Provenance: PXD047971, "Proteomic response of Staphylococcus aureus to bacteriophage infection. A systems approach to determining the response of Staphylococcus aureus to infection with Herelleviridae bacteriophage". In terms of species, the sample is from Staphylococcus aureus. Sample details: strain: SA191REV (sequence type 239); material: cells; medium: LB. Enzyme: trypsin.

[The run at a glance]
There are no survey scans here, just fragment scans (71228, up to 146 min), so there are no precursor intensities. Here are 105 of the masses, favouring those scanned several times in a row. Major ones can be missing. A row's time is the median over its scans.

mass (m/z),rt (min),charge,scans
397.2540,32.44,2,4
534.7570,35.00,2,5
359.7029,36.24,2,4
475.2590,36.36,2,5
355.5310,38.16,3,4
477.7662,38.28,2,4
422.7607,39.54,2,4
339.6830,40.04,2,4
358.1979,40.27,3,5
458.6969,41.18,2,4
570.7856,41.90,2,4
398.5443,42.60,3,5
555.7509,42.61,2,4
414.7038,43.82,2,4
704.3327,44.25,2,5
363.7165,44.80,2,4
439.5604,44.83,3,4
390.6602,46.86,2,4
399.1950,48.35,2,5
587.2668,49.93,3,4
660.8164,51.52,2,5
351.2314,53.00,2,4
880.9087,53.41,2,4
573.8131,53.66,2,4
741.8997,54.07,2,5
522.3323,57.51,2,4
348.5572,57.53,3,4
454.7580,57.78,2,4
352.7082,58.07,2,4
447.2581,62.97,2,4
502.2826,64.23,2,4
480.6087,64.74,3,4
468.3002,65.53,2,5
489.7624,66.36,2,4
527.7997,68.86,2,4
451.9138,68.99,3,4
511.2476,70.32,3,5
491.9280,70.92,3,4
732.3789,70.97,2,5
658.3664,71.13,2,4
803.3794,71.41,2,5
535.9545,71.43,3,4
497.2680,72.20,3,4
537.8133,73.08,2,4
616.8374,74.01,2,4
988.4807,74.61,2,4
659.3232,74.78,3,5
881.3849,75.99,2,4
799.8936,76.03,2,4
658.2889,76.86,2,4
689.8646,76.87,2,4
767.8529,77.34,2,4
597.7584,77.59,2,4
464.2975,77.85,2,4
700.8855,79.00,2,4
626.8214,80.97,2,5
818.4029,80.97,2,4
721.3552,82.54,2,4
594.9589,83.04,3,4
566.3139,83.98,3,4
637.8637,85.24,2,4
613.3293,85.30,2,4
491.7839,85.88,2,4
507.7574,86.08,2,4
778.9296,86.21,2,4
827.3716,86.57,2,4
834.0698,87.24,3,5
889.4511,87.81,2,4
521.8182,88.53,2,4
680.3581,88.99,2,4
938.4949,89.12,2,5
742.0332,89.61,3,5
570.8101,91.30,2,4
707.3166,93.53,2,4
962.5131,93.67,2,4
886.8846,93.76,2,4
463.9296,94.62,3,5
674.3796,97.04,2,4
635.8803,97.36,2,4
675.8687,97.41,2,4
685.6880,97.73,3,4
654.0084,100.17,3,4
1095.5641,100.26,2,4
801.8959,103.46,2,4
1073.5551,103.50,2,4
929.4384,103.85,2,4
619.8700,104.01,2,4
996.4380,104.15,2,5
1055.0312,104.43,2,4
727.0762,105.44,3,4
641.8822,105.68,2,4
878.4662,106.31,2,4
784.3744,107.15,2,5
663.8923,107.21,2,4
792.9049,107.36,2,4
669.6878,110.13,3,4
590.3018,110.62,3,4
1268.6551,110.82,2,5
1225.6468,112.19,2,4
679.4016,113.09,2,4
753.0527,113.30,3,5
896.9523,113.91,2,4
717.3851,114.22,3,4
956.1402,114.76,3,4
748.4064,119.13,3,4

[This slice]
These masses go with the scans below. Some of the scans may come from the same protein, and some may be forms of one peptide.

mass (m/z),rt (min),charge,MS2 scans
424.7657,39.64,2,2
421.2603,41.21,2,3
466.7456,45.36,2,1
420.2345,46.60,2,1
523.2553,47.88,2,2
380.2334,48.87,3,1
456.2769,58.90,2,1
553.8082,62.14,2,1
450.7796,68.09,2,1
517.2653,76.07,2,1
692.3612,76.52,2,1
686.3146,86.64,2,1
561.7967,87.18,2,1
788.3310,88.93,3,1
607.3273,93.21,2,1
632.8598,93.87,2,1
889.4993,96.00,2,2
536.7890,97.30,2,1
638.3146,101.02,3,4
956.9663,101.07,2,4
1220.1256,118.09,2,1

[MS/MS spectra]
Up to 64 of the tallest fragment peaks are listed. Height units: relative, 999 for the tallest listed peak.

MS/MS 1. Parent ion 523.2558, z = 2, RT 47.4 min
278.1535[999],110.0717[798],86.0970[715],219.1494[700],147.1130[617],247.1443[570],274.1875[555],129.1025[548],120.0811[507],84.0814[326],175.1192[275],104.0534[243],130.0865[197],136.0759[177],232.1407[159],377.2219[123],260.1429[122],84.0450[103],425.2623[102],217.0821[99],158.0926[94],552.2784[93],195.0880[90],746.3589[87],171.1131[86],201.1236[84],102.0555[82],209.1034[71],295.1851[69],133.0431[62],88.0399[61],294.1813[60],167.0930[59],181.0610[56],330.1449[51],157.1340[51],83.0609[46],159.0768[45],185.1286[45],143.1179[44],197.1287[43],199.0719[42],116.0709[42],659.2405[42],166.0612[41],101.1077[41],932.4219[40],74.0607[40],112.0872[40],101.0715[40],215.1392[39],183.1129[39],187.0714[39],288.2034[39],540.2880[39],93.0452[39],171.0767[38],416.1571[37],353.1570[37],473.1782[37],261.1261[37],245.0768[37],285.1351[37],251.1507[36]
Peptide call: IGEGHYDVR
Assignment confidence: 99%
Source protein: Poly(ribitol-phosphate) beta-N-acetylglucosaminyltransferase TarS (tarS, A0A0H3JPC6)
Peak labels:
Imm-E-H2O 84.05
Imm-L/I 86.10
Imm-D 88.04
Imm-E 102.06
Imm-H 110.07
Imm-R-NH3 112.09
Imm-Y 136.08
a2 143.12
y1-NH3 158.09
b2 171.11
y1 175.12
y2 274.19
int(HYD) 416.16
int(GHYD) 473.18
y4 552.28
y6 746.36
y8 932.42

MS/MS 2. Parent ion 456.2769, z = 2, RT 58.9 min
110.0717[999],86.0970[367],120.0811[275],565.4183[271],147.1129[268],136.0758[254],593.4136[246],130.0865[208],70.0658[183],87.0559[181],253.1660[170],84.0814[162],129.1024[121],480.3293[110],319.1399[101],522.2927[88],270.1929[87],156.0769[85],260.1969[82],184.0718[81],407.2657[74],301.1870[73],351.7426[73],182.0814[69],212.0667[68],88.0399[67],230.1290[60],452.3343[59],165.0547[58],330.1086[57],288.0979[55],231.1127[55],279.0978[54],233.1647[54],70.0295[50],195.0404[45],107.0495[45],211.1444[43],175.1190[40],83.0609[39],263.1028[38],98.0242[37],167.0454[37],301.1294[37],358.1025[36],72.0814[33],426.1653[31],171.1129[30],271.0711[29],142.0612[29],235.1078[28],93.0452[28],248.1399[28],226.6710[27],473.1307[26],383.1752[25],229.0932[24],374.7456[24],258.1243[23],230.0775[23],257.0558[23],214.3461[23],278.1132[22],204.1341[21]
Peptide call: LRPLLHY
Assignment confidence: 85%
Other contenders: anything else (15%)
Source protein: Poly(ribitol-phosphate) beta-N-acetylglucosaminyltransferase TarS (tarS, A0A0H3JPC6)
Peak labels:
Imm-P 70.07
Imm-L/I 86.10
Imm-H 110.07
Imm-Y 136.08
y1 182.08
int(PL) 211.14
b2-NH3 253.17
b2 270.19
y2-H2O 301.13
y2 319.14
a4 452.33
b4 480.33
a5 565.42
b5 593.41

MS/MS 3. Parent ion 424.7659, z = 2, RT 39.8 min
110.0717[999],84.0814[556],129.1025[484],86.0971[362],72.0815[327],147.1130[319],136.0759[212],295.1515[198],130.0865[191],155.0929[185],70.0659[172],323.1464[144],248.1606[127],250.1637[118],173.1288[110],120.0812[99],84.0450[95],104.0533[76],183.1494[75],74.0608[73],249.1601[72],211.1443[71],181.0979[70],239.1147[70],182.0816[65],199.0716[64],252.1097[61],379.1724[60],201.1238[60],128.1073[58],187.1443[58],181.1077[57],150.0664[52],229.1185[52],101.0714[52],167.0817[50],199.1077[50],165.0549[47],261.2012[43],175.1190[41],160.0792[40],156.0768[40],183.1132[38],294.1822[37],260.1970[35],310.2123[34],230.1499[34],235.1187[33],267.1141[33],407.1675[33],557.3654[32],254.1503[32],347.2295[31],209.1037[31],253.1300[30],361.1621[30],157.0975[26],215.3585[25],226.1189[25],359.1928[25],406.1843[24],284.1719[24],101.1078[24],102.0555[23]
Peptide call: YKPIVTK
Assignment confidence: 40%
Other contenders: KYPIVTK (10%); anything else (50%)
Peak labels for the leading candidate:
Imm-P 70.07
Imm-V 72.08
Imm-T 74.06
Imm-K-NH3 84.08
Imm-L/I 86.10
Imm-K 101.11
y1-H2O 129.10
y1-NH3 130.09
Imm-Y 136.08
y1 147.11
y2-H2O 230.15
y2 248.16
int(PIV) 310.21
y3 347.23
y5 557.37

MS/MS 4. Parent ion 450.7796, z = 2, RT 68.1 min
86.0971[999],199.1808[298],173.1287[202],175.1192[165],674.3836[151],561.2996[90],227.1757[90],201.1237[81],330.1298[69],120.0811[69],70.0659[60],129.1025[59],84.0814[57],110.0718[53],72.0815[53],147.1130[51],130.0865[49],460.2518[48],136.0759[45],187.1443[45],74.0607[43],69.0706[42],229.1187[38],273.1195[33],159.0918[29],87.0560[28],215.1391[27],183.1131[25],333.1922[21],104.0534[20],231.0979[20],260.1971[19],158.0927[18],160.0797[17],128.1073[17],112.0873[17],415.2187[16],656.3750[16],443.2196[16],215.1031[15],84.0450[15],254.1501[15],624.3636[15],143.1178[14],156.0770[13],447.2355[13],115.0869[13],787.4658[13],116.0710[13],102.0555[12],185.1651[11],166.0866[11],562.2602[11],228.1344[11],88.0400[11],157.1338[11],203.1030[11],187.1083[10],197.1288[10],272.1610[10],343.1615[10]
Peptide call: IILTGLDR
Assignment confidence: 99%
Source protein: Poly(ribitol-phosphate) beta-N-acetylglucosaminyltransferase TarS (tarS, A0A0H3JPC6)
Peak labels:
Imm-T 74.06
Imm-L/I 86.10
Imm-D 88.04
Imm-R-NH3 112.09
y1-NH3 158.09
y1 175.12
int(LT-CO) 187.14
int(LT-H2O) 197.13
a2 199.18
int(LD-CO) 201.12
int(LT) 215.14
b2 227.18
int(LD) 229.12
int(LTG-H2O) 254.15
int(LTG) 272.16
y2-NH3 273.12
y4 460.25
y5 561.30
y6-H2O 656.38
y6 674.38
y7 787.47

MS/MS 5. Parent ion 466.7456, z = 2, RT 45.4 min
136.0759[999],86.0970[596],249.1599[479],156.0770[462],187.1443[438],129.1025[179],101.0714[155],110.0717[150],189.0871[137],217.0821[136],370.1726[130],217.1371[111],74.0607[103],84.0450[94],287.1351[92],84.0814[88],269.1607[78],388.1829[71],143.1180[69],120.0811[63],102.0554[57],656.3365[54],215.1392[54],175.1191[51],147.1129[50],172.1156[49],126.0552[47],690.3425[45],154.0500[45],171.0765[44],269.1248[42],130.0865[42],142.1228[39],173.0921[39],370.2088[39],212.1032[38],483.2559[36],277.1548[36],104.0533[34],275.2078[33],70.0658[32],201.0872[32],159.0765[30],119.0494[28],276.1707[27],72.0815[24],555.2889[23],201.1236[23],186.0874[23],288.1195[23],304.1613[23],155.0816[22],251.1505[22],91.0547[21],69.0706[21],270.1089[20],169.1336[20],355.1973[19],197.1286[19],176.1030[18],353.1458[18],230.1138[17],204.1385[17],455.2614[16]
Peptide call: YITGQTIH
Assignment confidence: 45%
Other contenders: anything else (55%)
Source protein: 3-oxoacyl-[acyl-carrier-protein] reductase FabG (fabG, P0A0H9), if the peptide is right
Peak labels:
Imm-T 74.06
Imm-Q-NH3 84.05
Imm-L/I 86.10
Imm-Q 101.07
Imm-H 110.07
Imm-Y 136.08
y1 156.08
int(TG) 159.08
int(GQ) 186.09
int(IT-CO) 187.14
int(IT-H2O) 197.13
int(QT-H2O) 212.10
int(IT) 215.14
int(QT) 230.11
a2 249.16
y2-H2O 251.15
int(TGQ-H2O) 269.12
y2 269.16
b2 277.15
int(TGQ) 287.14
y3 370.21
int(TGQT) 388.18
y5 555.29
y6 656.34

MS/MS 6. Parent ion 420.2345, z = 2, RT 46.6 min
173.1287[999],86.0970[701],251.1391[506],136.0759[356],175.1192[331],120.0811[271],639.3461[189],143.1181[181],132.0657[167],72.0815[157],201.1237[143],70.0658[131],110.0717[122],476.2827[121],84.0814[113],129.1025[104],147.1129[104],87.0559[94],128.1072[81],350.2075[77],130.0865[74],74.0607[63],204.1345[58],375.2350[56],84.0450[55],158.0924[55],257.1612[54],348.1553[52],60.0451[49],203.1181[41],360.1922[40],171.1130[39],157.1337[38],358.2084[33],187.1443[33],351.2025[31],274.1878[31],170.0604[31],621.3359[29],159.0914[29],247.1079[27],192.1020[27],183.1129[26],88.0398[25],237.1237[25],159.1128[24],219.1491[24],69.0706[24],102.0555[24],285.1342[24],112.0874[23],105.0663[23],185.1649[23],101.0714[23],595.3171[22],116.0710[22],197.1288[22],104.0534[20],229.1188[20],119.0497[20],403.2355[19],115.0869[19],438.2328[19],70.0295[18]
Peptide call: SIYTTVR
Assignment confidence: 90%
Source protein: 5-bromo-4-chloroindolyl phosphate hydrolase (G0Y31_10265, A0A6G4N6U5)
Peak labels:
a1 60.05
Imm-V 72.08
Imm-T 74.06
Imm-L/I 86.10
Imm-R-NH3 112.09
Imm-Y 136.08
y1-NH3 158.09
a2 173.13
y1 175.12
b2-H2O 183.11
b2 201.12
y2-NH3 257.16
y2 274.19
y3-NH3 358.21
y3 375.24
y4 476.28
y5-H2O 621.34
y5 639.35

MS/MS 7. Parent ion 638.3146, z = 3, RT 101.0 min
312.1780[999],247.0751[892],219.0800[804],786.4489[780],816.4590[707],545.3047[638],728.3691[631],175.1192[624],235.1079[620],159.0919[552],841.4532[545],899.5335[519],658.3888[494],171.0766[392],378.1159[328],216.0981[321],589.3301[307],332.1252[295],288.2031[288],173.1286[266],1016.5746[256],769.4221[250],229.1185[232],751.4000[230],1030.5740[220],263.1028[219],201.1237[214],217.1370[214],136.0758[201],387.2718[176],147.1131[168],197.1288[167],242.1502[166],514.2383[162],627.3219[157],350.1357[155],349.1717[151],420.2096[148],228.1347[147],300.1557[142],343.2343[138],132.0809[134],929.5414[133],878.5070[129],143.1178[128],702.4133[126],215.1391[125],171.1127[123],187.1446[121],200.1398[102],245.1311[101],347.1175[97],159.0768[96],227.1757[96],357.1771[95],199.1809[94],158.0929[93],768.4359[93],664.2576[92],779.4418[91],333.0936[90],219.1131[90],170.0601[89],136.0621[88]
Peptide call: FGQDTDIANTVAFLASDK
Assignment confidence: 90%
Source protein: 3-oxoacyl-[acyl-carrier-protein] reductase FabG (fabG, P0A0H9)
Peak labels:
y1 147.11
y3 349.17
y4 420.21
b6 664.26
y7 751.40

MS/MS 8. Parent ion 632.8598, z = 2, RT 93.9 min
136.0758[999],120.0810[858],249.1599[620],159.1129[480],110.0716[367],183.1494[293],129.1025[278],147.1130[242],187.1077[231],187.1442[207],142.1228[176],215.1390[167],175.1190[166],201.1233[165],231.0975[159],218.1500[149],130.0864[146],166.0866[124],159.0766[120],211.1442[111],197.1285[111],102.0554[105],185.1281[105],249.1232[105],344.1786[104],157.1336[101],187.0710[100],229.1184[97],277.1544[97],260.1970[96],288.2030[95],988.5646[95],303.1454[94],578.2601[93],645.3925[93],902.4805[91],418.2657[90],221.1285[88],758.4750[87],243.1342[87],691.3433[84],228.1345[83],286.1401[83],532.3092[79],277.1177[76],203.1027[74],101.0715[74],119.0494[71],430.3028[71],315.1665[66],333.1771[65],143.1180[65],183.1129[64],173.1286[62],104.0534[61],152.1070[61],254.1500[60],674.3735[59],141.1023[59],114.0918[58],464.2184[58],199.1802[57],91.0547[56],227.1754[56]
Peptide call: YITELLNSLAK
Assignment confidence: 99%
Source protein: Poly(ribitol-phosphate) beta-N-acetylglucosaminyltransferase TarS (tarS, A0A0H3JPC6)
Peak labels:
Imm-E 102.06
y1-H2O 129.10
y1-NH3 130.09
Imm-Y 136.08
y1 147.11
y2-NH3 201.12
y2 218.15
a2 249.16
b2 277.15
int(LNS) 315.17
int(ITE) 344.18
y4 418.27
y5 532.31
y6 645.39
y7 758.48
y9 988.56
Likely also present: SVEFLLNMDAK, charge 2, m/z 633.82; its peaks: b2 187.11, y3 333.18, y4 464.22, y5 578.26, y6 691.34

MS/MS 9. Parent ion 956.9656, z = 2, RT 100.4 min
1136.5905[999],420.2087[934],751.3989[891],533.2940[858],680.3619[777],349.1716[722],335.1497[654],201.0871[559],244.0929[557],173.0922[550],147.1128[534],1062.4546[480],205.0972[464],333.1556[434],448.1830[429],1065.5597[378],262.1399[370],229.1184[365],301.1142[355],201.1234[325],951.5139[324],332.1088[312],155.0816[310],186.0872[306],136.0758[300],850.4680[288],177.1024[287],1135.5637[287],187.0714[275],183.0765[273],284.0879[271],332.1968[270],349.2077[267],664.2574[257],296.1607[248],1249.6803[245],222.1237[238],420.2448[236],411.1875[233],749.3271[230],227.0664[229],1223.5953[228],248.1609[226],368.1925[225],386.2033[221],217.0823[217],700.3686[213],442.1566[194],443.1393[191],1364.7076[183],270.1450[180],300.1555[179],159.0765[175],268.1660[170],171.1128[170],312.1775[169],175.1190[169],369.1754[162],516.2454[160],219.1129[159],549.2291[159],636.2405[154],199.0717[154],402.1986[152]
The same neutral mass as scan 7, in a different charge state. Shared peaks include scan 7's b6, y1, y3, y4 and y7.
Peptide call: FGQDTDIANTVAFLASDK
Assignment confidence: 99%
Source protein: 3-oxoacyl-[acyl-carrier-protein] reductase FabG (fabG, P0A0H9)
Peak labels:
y1 147.11
int(AS) 159.08
int(VA) 171.11
a2 177.10
int(GQ) 186.09
int(DT-H2O) 199.07
int(TV) 201.12
b2 205.10
int(DT) 217.08
int(AF) 219.11
int(DI) 229.12
int(QD) 244.09
y2 262.14
int(DIA) 300.16
int(GQD) 301.11
int(DTD) 332.11
int(AFL) 332.20
b3 333.16
y3 349.17
int(ANTV) 386.20
y4-H2O 402.20
y4 420.21
b4 448.18
y5 533.29
b5 549.23
b6 664.26
y6 680.36
y7 751.40
y8 850.47
y9 951.51
y10 1065.56
y11 1136.59
y12 1249.68
y13 1364.71

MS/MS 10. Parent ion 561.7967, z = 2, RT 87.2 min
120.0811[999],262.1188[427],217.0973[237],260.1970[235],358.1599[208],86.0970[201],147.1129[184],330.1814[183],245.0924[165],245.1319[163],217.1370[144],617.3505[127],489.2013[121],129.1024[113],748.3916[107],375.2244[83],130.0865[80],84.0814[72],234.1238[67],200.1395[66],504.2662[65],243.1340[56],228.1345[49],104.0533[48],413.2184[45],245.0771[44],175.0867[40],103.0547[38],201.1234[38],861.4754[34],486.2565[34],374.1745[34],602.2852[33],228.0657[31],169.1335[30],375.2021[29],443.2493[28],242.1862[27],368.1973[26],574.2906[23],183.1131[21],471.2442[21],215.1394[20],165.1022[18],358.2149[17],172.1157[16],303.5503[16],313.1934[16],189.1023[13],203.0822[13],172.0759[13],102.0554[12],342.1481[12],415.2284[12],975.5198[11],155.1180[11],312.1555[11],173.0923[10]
Peptide call: FNIMLEDIK
Assignment confidence: 99%
Source protein: Poly(ribitol-phosphate) beta-N-acetylglucosaminyltransferase TarS (tarS, A0A0H3JPC6)
Peak labels:
Imm-K-NH3 84.08
Imm-L/I 86.10
Imm-E 102.06
Imm-M 104.05
Imm-F 120.08
y1-H2O 129.10
y1-NH3 130.09
y1 147.11
int(NI-CO) 200.14
int(LE-CO) 215.14
int(IM-CO) 217.14
int(NI) 228.13
a2 234.12
y2-H2O 242.19
int(LE) 243.13
int(ED) 245.08
b2-NH3 245.09
int(IM) 245.13
y2 260.20
b2 262.12
int(LED) 358.16
int(IML) 358.21
int(MLE) 374.17
b3 375.20
y3 375.22
int(LEDI) 471.24
y4-H2O 486.26
int(MLED) 489.20
y4 504.27
y5 617.35
y6 748.39
y7 861.48
y8 975.52

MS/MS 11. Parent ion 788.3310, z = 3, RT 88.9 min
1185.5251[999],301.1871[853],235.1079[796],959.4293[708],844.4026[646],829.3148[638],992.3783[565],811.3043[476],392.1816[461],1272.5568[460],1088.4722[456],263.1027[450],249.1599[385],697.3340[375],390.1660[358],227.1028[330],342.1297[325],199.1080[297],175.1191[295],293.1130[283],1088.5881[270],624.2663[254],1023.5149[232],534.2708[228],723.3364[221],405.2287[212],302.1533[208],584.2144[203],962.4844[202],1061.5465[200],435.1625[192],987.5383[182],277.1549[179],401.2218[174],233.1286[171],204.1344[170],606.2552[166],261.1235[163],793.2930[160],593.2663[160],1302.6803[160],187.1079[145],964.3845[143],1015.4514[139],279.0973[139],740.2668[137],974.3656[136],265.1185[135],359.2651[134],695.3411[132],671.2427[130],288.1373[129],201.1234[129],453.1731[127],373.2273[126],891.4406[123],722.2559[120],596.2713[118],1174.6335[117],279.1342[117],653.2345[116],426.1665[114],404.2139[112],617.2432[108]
Peptide call: EGEHMSSAYVSPEDFYEVMR
Assignment confidence: 90%
Source protein: Poly(ribitol-phosphate) beta-N-acetylglucosaminyltransferase TarS (tarS, A0A0H3JPC6)
Peak labels:
y1 175.12
int(VS) 187.11
int(PE-CO) 199.11
int(PE) 227.10
int(AY) 235.11
int(DF) 263.10
int(YE-CO) 265.12
int(YE) 293.11
int(PED) 342.13
int(YEV) 392.18
y3 405.23
int(DFY) 426.17
b4-H2O 435.16
b4 453.17
y4 534.27
b5 584.21
y9++ 593.27
b6-H2O 653.23
b6 671.24
y5 697.33
b7-H2O 740.27
b8-H2O 811.30
b8 829.31
y6 844.40
y7 959.43
a9 964.38
b9-H2O 974.37
b9 992.38
y17-H2O++ 1015.45
y8 1088.47
y9 1185.53
y10 1272.56

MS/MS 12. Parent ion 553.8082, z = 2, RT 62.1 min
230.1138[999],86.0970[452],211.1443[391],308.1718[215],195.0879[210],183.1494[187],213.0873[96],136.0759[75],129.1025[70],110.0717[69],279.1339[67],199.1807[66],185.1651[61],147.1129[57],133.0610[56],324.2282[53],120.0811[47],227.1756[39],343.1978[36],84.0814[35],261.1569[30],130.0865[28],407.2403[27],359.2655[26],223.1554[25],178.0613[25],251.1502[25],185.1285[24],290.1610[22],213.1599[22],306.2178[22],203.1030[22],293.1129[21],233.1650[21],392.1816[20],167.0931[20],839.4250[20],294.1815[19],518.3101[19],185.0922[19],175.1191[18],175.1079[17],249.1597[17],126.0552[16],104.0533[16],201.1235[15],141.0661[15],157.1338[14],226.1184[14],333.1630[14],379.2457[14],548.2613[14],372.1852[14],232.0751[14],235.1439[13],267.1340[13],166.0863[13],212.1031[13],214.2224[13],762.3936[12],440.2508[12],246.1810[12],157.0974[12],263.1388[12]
Peptide call: unidentified

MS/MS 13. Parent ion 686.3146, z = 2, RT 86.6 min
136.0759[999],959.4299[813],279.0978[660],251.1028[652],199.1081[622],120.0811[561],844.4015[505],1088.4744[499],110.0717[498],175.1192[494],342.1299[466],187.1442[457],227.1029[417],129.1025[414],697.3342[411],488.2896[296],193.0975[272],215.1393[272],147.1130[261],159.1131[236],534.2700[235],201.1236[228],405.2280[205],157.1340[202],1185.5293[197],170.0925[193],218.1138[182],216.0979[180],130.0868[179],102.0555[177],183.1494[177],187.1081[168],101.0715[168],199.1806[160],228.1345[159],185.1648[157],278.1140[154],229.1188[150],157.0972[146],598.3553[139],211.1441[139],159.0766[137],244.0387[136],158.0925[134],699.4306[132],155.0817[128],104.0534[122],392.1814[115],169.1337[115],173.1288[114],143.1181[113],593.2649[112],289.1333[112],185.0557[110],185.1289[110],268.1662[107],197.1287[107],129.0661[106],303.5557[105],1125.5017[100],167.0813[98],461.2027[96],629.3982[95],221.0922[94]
Against scan 11, the neutral mass is about 991.36 Da lighter. Recurring here: that scan's y3, y4, y5, y6, y7, y8, y9 and y9++.
Peptide call: VSPEDFYEVMR
Assignment confidence: 99%
Source protein: Poly(ribitol-phosphate) beta-N-acetylglucosaminyltransferase TarS (tarS, A0A0H3JPC6)
Peak labels:
Imm-E 102.06
Imm-M 104.05
Imm-F 120.08
Imm-Y 136.08
y1-NH3 158.09
a2 159.11
y1 175.12
b2 187.11
y2-NH3 289.13
int(PED) 342.13
int(YEV) 392.18
y3 405.23
y4 534.27
y9++ 593.26
y5 697.33
y6 844.40
y7 959.43
y8 1088.47
y9 1185.53

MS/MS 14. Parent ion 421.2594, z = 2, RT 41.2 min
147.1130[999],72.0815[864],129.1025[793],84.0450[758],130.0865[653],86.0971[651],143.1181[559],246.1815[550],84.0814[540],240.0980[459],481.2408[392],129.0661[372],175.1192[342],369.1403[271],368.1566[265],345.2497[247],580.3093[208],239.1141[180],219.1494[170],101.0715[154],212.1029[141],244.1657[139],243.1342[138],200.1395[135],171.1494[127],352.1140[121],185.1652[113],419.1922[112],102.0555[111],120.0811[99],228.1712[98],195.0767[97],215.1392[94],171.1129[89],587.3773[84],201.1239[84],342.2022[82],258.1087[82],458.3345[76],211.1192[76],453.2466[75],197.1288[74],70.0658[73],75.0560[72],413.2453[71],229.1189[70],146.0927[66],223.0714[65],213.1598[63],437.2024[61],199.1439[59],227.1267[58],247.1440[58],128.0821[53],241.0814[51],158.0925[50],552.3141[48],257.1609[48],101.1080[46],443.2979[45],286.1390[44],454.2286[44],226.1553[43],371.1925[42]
Peptide call: GIDIAKPK
Assignment confidence: 98%
Source protein: Poly(ribitol-phosphate) beta-N-acetylglucosaminyltransferase TarS (tarS, A0A0H3JPC6)
Peak labels:
Imm-P 70.07
Imm-K-NH3 84.08
Imm-L/I 86.10
Imm-K 101.11
y1-H2O 129.10
y1-NH3 130.09
a2 143.12
y1 147.11
b2 171.11
y2-H2O 226.16
y2 244.17
b3 286.14
int(IDI) 342.20
y4 443.30

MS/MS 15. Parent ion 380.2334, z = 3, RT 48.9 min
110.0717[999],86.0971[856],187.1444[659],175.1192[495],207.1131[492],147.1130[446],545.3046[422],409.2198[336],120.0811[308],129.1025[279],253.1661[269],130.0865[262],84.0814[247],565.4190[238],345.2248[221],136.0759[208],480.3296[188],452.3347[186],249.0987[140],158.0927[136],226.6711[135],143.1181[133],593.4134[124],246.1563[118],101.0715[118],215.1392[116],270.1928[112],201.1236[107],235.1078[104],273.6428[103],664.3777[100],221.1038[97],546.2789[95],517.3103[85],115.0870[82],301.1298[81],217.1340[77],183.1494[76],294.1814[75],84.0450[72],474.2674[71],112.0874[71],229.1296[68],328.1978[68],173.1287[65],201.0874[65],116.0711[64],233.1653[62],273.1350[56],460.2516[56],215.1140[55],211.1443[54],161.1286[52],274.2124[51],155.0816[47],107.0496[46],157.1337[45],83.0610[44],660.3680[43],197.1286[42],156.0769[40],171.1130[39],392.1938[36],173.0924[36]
Against scan 2, this peptide measures about 227.14 Da heavier. The peaks in common include scan 2's b2, b4 and b5. Shifted by that mass: that scan's y1 to 409.22 (y3 here), y2 to 546.28 (y4 here).
Peptide call: LRPLLHYAR
Assignment confidence: 99%
Source protein: Poly(ribitol-phosphate) beta-N-acetylglucosaminyltransferase TarS (tarS, A0A0H3JPC6)
Peak labels:
Imm-L/I 86.10
Imm-H 110.07
Imm-R-NH3 112.09
Imm-Y 136.08
y1-NH3 158.09
y1 175.12
y2-NH3 229.13
y2 246.16
b2-NH3 253.17
b2 270.19
y4++ 273.64
y3-NH3 392.19
y3 409.22
a4 452.33
b4 480.33
y4 546.28
a5 565.42
b5 593.41

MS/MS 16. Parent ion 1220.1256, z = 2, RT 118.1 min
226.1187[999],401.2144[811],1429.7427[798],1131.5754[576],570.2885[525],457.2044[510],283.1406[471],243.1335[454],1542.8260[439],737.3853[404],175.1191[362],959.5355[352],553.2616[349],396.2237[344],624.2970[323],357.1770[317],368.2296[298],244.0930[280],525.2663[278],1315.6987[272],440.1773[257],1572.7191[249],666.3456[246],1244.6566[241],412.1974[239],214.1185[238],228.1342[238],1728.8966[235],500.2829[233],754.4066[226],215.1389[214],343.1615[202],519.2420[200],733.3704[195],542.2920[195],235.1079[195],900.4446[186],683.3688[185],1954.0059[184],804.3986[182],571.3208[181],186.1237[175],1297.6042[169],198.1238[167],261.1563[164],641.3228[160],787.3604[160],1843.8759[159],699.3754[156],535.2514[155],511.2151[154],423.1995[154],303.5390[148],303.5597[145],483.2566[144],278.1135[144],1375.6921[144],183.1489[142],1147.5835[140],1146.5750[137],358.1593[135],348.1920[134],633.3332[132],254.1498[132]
Peptide call: LEDQPQWINALGDFIQAVPER
Assignment confidence: 45%
Other contenders: LEDQPQWLNALGDFIQAVPER (45%)
Source protein: a variant or close relative of Poly(ribitol-phosphate) beta-N-acetylglucosaminyltransferase TarS (tarS, A0A0H3JPC6)
Peak labels for the leading candidate:
y1 175.12
a2 215.14
b2 243.13
int(ALGD) 357.18
b3 358.16
int(QAVP) 396.22
y3 401.21
int(PQW) 412.20
y4-NH3 483.26
y4 500.28
y5 571.32
y6 699.38
y8 959.54
y10 1131.58
y11 1244.66
y12 1315.70
y13 1429.74
y14 1542.83
y15 1728.90
y17 1954.01

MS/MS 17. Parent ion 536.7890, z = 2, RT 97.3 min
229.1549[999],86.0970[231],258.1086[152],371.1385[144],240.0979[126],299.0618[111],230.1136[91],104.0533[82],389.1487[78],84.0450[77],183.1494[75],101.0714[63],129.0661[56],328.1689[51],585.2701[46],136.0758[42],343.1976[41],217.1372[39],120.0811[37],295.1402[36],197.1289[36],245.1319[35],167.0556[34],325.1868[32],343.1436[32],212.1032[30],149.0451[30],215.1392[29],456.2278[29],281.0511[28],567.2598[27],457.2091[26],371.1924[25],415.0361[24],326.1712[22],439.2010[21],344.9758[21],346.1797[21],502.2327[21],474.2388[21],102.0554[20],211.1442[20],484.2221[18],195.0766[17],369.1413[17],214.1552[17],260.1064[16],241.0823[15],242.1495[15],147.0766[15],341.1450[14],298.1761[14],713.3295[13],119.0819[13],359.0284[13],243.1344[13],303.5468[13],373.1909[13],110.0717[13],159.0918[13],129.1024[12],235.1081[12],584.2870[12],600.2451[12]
Peptide call: EQMLTQIPL
Assignment confidence: 95%
Source protein: 3-oxoacyl-[acyl-carrier-protein] reductase FabG (fabG, P0A0H9)
Peak labels:
Imm-E-H2O 84.05
Imm-L/I 86.10
Imm-Q 101.07
a1 102.06
Imm-M 104.05
int(LT-H2O) 197.13
y2-H2O 211.14
int(QI-CO) 214.16
int(LT) 215.14
int(ML-CO) 217.14
y2 229.15
a2 230.11
b2-H2O 240.10
b2-NH3 241.08
int(QI) 242.15
int(ML) 245.13
b2 258.11
int(QM) 260.11
int(LTQ-H2O) 325.19
int(MLT-H2O) 328.17
int(LTQ) 343.20
int(MLT) 346.18
b3-H2O 371.14
int(QML) 373.19
b3 389.15
a4 474.24
b4-H2O 484.22
b4 502.23
b5-H2O 585.27
b6-H2O 713.33

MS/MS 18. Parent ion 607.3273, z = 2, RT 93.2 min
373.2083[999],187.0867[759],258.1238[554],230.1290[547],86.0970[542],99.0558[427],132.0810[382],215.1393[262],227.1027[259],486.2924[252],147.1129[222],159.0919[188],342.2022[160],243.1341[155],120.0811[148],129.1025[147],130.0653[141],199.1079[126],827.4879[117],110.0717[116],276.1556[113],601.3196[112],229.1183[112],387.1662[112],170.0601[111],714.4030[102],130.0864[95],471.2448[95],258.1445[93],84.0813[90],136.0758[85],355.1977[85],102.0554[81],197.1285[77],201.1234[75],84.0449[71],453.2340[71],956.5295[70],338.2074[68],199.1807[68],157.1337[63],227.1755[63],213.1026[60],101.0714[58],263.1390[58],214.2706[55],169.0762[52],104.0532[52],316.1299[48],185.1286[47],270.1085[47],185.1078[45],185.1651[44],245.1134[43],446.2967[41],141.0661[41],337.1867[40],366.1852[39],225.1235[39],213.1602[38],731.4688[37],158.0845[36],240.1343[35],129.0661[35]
Peptide call: AWELLDLPEK
Assignment confidence: 99%
Source protein: Acetyltransferase (ACR79_04340, A0A0D6HV97)
Peak labels:
Imm-E-H2O 84.04
Imm-K-NH3 84.08
Imm-L/I 86.10
Imm-E 102.06
y1-H2O 129.10
y1-NH3 130.09
y1 147.11
Imm-W 159.09
int(PE-CO) 199.11
int(LL-CO) 199.18
int(LD-CO) 201.12
int(EL-CO) 215.14
int(EL-H2O) 225.12
int(PE) 227.10
int(LL) 227.18
int(LD) 229.12
a2 230.13
int(EL) 243.13
b2 258.12
y2-H2O 258.14
y2 276.16
int(WE) 316.13
int(LLD) 342.20
y3-H2O 355.20
y3 373.21
b3 387.17
int(ELLD) 471.24
y4 486.29
y5 601.32
y6 714.40
y7 827.49
y8 956.53

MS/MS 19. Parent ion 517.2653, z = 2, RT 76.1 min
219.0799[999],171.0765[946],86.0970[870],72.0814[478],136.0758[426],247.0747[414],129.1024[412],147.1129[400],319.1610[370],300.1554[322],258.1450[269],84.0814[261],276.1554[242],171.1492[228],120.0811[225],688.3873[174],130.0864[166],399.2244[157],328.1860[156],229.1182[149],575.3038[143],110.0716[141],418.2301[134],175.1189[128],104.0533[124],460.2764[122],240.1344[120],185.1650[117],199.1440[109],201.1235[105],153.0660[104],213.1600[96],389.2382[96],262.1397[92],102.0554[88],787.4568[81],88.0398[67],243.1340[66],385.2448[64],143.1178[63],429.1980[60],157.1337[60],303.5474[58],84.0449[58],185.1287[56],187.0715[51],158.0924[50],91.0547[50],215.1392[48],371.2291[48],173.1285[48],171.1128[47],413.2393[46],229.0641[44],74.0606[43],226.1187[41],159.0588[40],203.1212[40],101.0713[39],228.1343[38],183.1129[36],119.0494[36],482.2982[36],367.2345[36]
Peptide call: DMVLDAIEK
Assignment confidence: 99%
Source protein: Acetyltransferase (ACR79_04340, A0A0D6HV97)
Peak labels:
Imm-V 72.08
Imm-E-H2O 84.04
Imm-K-NH3 84.08
Imm-L/I 86.10
a1 88.04
Imm-E 102.06
Imm-M 104.05
y1-H2O 129.10
y1-NH3 130.09
y1 147.11
int(AI-CO) 157.13
int(AI) 185.13
int(VL-CO) 185.17
int(DA) 187.07
int(LD-CO) 201.12
int(VL) 213.16
int(IE-CO) 215.14
a2 219.08
b2-H2O 229.06
int(LD) 229.12
int(IE) 243.13
b2 247.07
y2-H2O 258.15
y2 276.16
int(LDA) 300.16
int(VLD) 328.19
y3-H2O 371.23
y3 389.24
int(VLDA) 399.22
int(LDAI) 413.24
int(DAIE) 429.20
y4 460.28
y5 575.30
y6 688.39
y7 787.46

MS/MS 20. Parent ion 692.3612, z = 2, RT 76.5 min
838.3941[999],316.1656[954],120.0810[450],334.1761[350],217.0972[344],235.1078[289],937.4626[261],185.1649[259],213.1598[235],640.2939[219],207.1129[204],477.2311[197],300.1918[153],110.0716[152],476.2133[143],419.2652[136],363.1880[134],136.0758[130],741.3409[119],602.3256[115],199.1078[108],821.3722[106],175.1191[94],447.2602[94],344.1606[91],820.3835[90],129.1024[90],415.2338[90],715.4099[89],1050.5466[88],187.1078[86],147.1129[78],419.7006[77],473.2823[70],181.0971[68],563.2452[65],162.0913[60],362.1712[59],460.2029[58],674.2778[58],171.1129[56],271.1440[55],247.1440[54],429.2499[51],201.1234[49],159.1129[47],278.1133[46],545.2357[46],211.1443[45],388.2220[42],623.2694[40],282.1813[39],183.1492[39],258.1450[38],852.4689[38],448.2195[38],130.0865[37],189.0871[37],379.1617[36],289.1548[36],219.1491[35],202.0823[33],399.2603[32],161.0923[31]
Peptide call: FSVIVPTYNSEK
Assignment confidence: 99%
Source protein: Poly(ribitol-phosphate) beta-N-acetylglucosaminyltransferase TarS (tarS, A0A0H3JPC6)
Peak labels:
Imm-F 120.08
y1-H2O 129.10
y1-NH3 130.09
Imm-Y 136.08
y1 147.11
int(SV-CO) 159.11
int(PT-CO) 171.11
int(PT-H2O) 181.10
int(VI-CO) 185.16
int(SV) 187.11
int(PT) 199.11
int(NS) 202.08
a2 207.11
int(VI) 213.16
b2-H2O 217.10
b2 235.11
y2-H2O 258.15
int(YN) 278.11
int(SVI-H2O) 282.18
int(SVI) 300.19
b3-H2O 316.17
b3 334.18
y6-H2O++ 362.17
y3 363.19
int(TYN) 379.16
int(SVIV) 399.26
a4 419.27
y7++ 419.70
b4-H2O 429.25
b4 447.26
y4-NH3 460.20
int(PTYN) 476.21
y4 477.23
int(PTYNS) 563.25
y5-NH3 623.27
y5 640.29
y6 741.34
y7-H2O 820.38
y7-NH3 821.37
y7 838.39
y8 937.46
y9 1050.55

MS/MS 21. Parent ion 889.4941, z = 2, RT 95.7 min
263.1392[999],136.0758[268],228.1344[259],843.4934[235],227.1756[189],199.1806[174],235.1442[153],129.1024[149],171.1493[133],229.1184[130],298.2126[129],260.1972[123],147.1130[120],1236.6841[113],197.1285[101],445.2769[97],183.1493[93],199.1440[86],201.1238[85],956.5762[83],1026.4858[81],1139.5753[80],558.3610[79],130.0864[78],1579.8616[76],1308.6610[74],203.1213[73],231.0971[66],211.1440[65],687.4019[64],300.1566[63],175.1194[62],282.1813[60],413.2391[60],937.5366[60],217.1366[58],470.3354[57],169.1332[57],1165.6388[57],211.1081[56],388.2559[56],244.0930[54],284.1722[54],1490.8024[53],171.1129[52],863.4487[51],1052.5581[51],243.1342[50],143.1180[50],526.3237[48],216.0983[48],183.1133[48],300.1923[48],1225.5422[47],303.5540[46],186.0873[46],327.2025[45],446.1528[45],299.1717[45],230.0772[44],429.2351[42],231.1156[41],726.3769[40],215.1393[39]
Peptide call: LIAVEILNADLEEAHK
Assignment confidence: 90%
Source protein: Poly(ribitol-phosphate) beta-N-acetylglucosaminyltransferase TarS (tarS, A0A0H3JPC6)
Peak labels:
y1-H2O 129.10
y1-NH3 130.09
y1 147.11
a2 199.18
b2 227.18
y2 284.17
b3 298.21
b5 526.32
y6 726.38
y9 1026.49
y10 1139.58
Likely also present: VYTNDDLIGVELGGALK, charge 2, m/z 888.97; its peaks: y2 260.20, b2 263.14, y4 388.26, y5 445.28, y6 558.36, y7 687.40, y9 843.49, y10 956.58

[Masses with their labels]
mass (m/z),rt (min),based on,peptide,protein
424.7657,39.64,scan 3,YKPIVTK (only a guess),-
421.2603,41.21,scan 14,GIDIAKPK,tarS
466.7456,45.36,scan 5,YITGQTIH (only a guess),"fabG, if the peptide is right"
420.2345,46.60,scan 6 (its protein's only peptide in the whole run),SIYTTVR,5-bromo-4-chloroindolyl phosphate hydrolase (A0A6G4N6U5) (rests on one peptide)
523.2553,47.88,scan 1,IGEGHYDVR,tarS
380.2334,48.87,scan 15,LRPLLHYAR,tarS
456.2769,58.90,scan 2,LRPLLHY,tarS
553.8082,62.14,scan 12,unknown,-
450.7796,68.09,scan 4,IILTGLDR,tarS
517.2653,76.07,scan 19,DMVLDAIEK,Acetyltransferase (A0A0D6HV97)
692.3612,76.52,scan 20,FSVIVPTYNSEK,tarS
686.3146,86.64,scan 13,VSPEDFYEVMR,tarS
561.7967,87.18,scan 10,FNIMLEDIK,tarS
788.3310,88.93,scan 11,EGEHMSSAYVSPEDFYEVMR,tarS
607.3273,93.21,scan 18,AWELLDLPEK,Acetyltransferase (A0A0D6HV97)
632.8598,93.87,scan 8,YITELLNSLAK,tarS
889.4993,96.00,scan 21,LIAVEILNADLEEAHK,tarS
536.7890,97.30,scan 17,EQMLTQIPL,fabG
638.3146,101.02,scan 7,FGQDTDIANTVAFLASDK,fabG
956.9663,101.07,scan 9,FGQDTDIANTVAFLASDK,fabG
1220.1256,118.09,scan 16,LEDQPQWINALGDFIQAVPER (I or L uncertain),a variant or close relative of tarS

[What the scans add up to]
- Scans 1, 2, 4, 8, 10, 11, 13, 14, 15, 16, 20 and 21: 12 peptides of Poly(ribitol-phosphate) beta-N-acetylglucosaminyltransferase TarS (tarS, A0A0H3JPC6) or of its close relatives.
- Scans 7, 9 and 17: 2 peptides of 3-oxoacyl-[acyl-carrier-protein] reductase FabG (fabG, P0A0H9). These scans cover residues 201-209 and 212-229 of its 246 residues. Scan 5 may belong here too.
- Scans 18 and 19: 2 peptides of Acetyltransferase (ACR79_04340, A0A0D6HV97). These scans cover residues 35-43 and 84-93 of its 183 residues.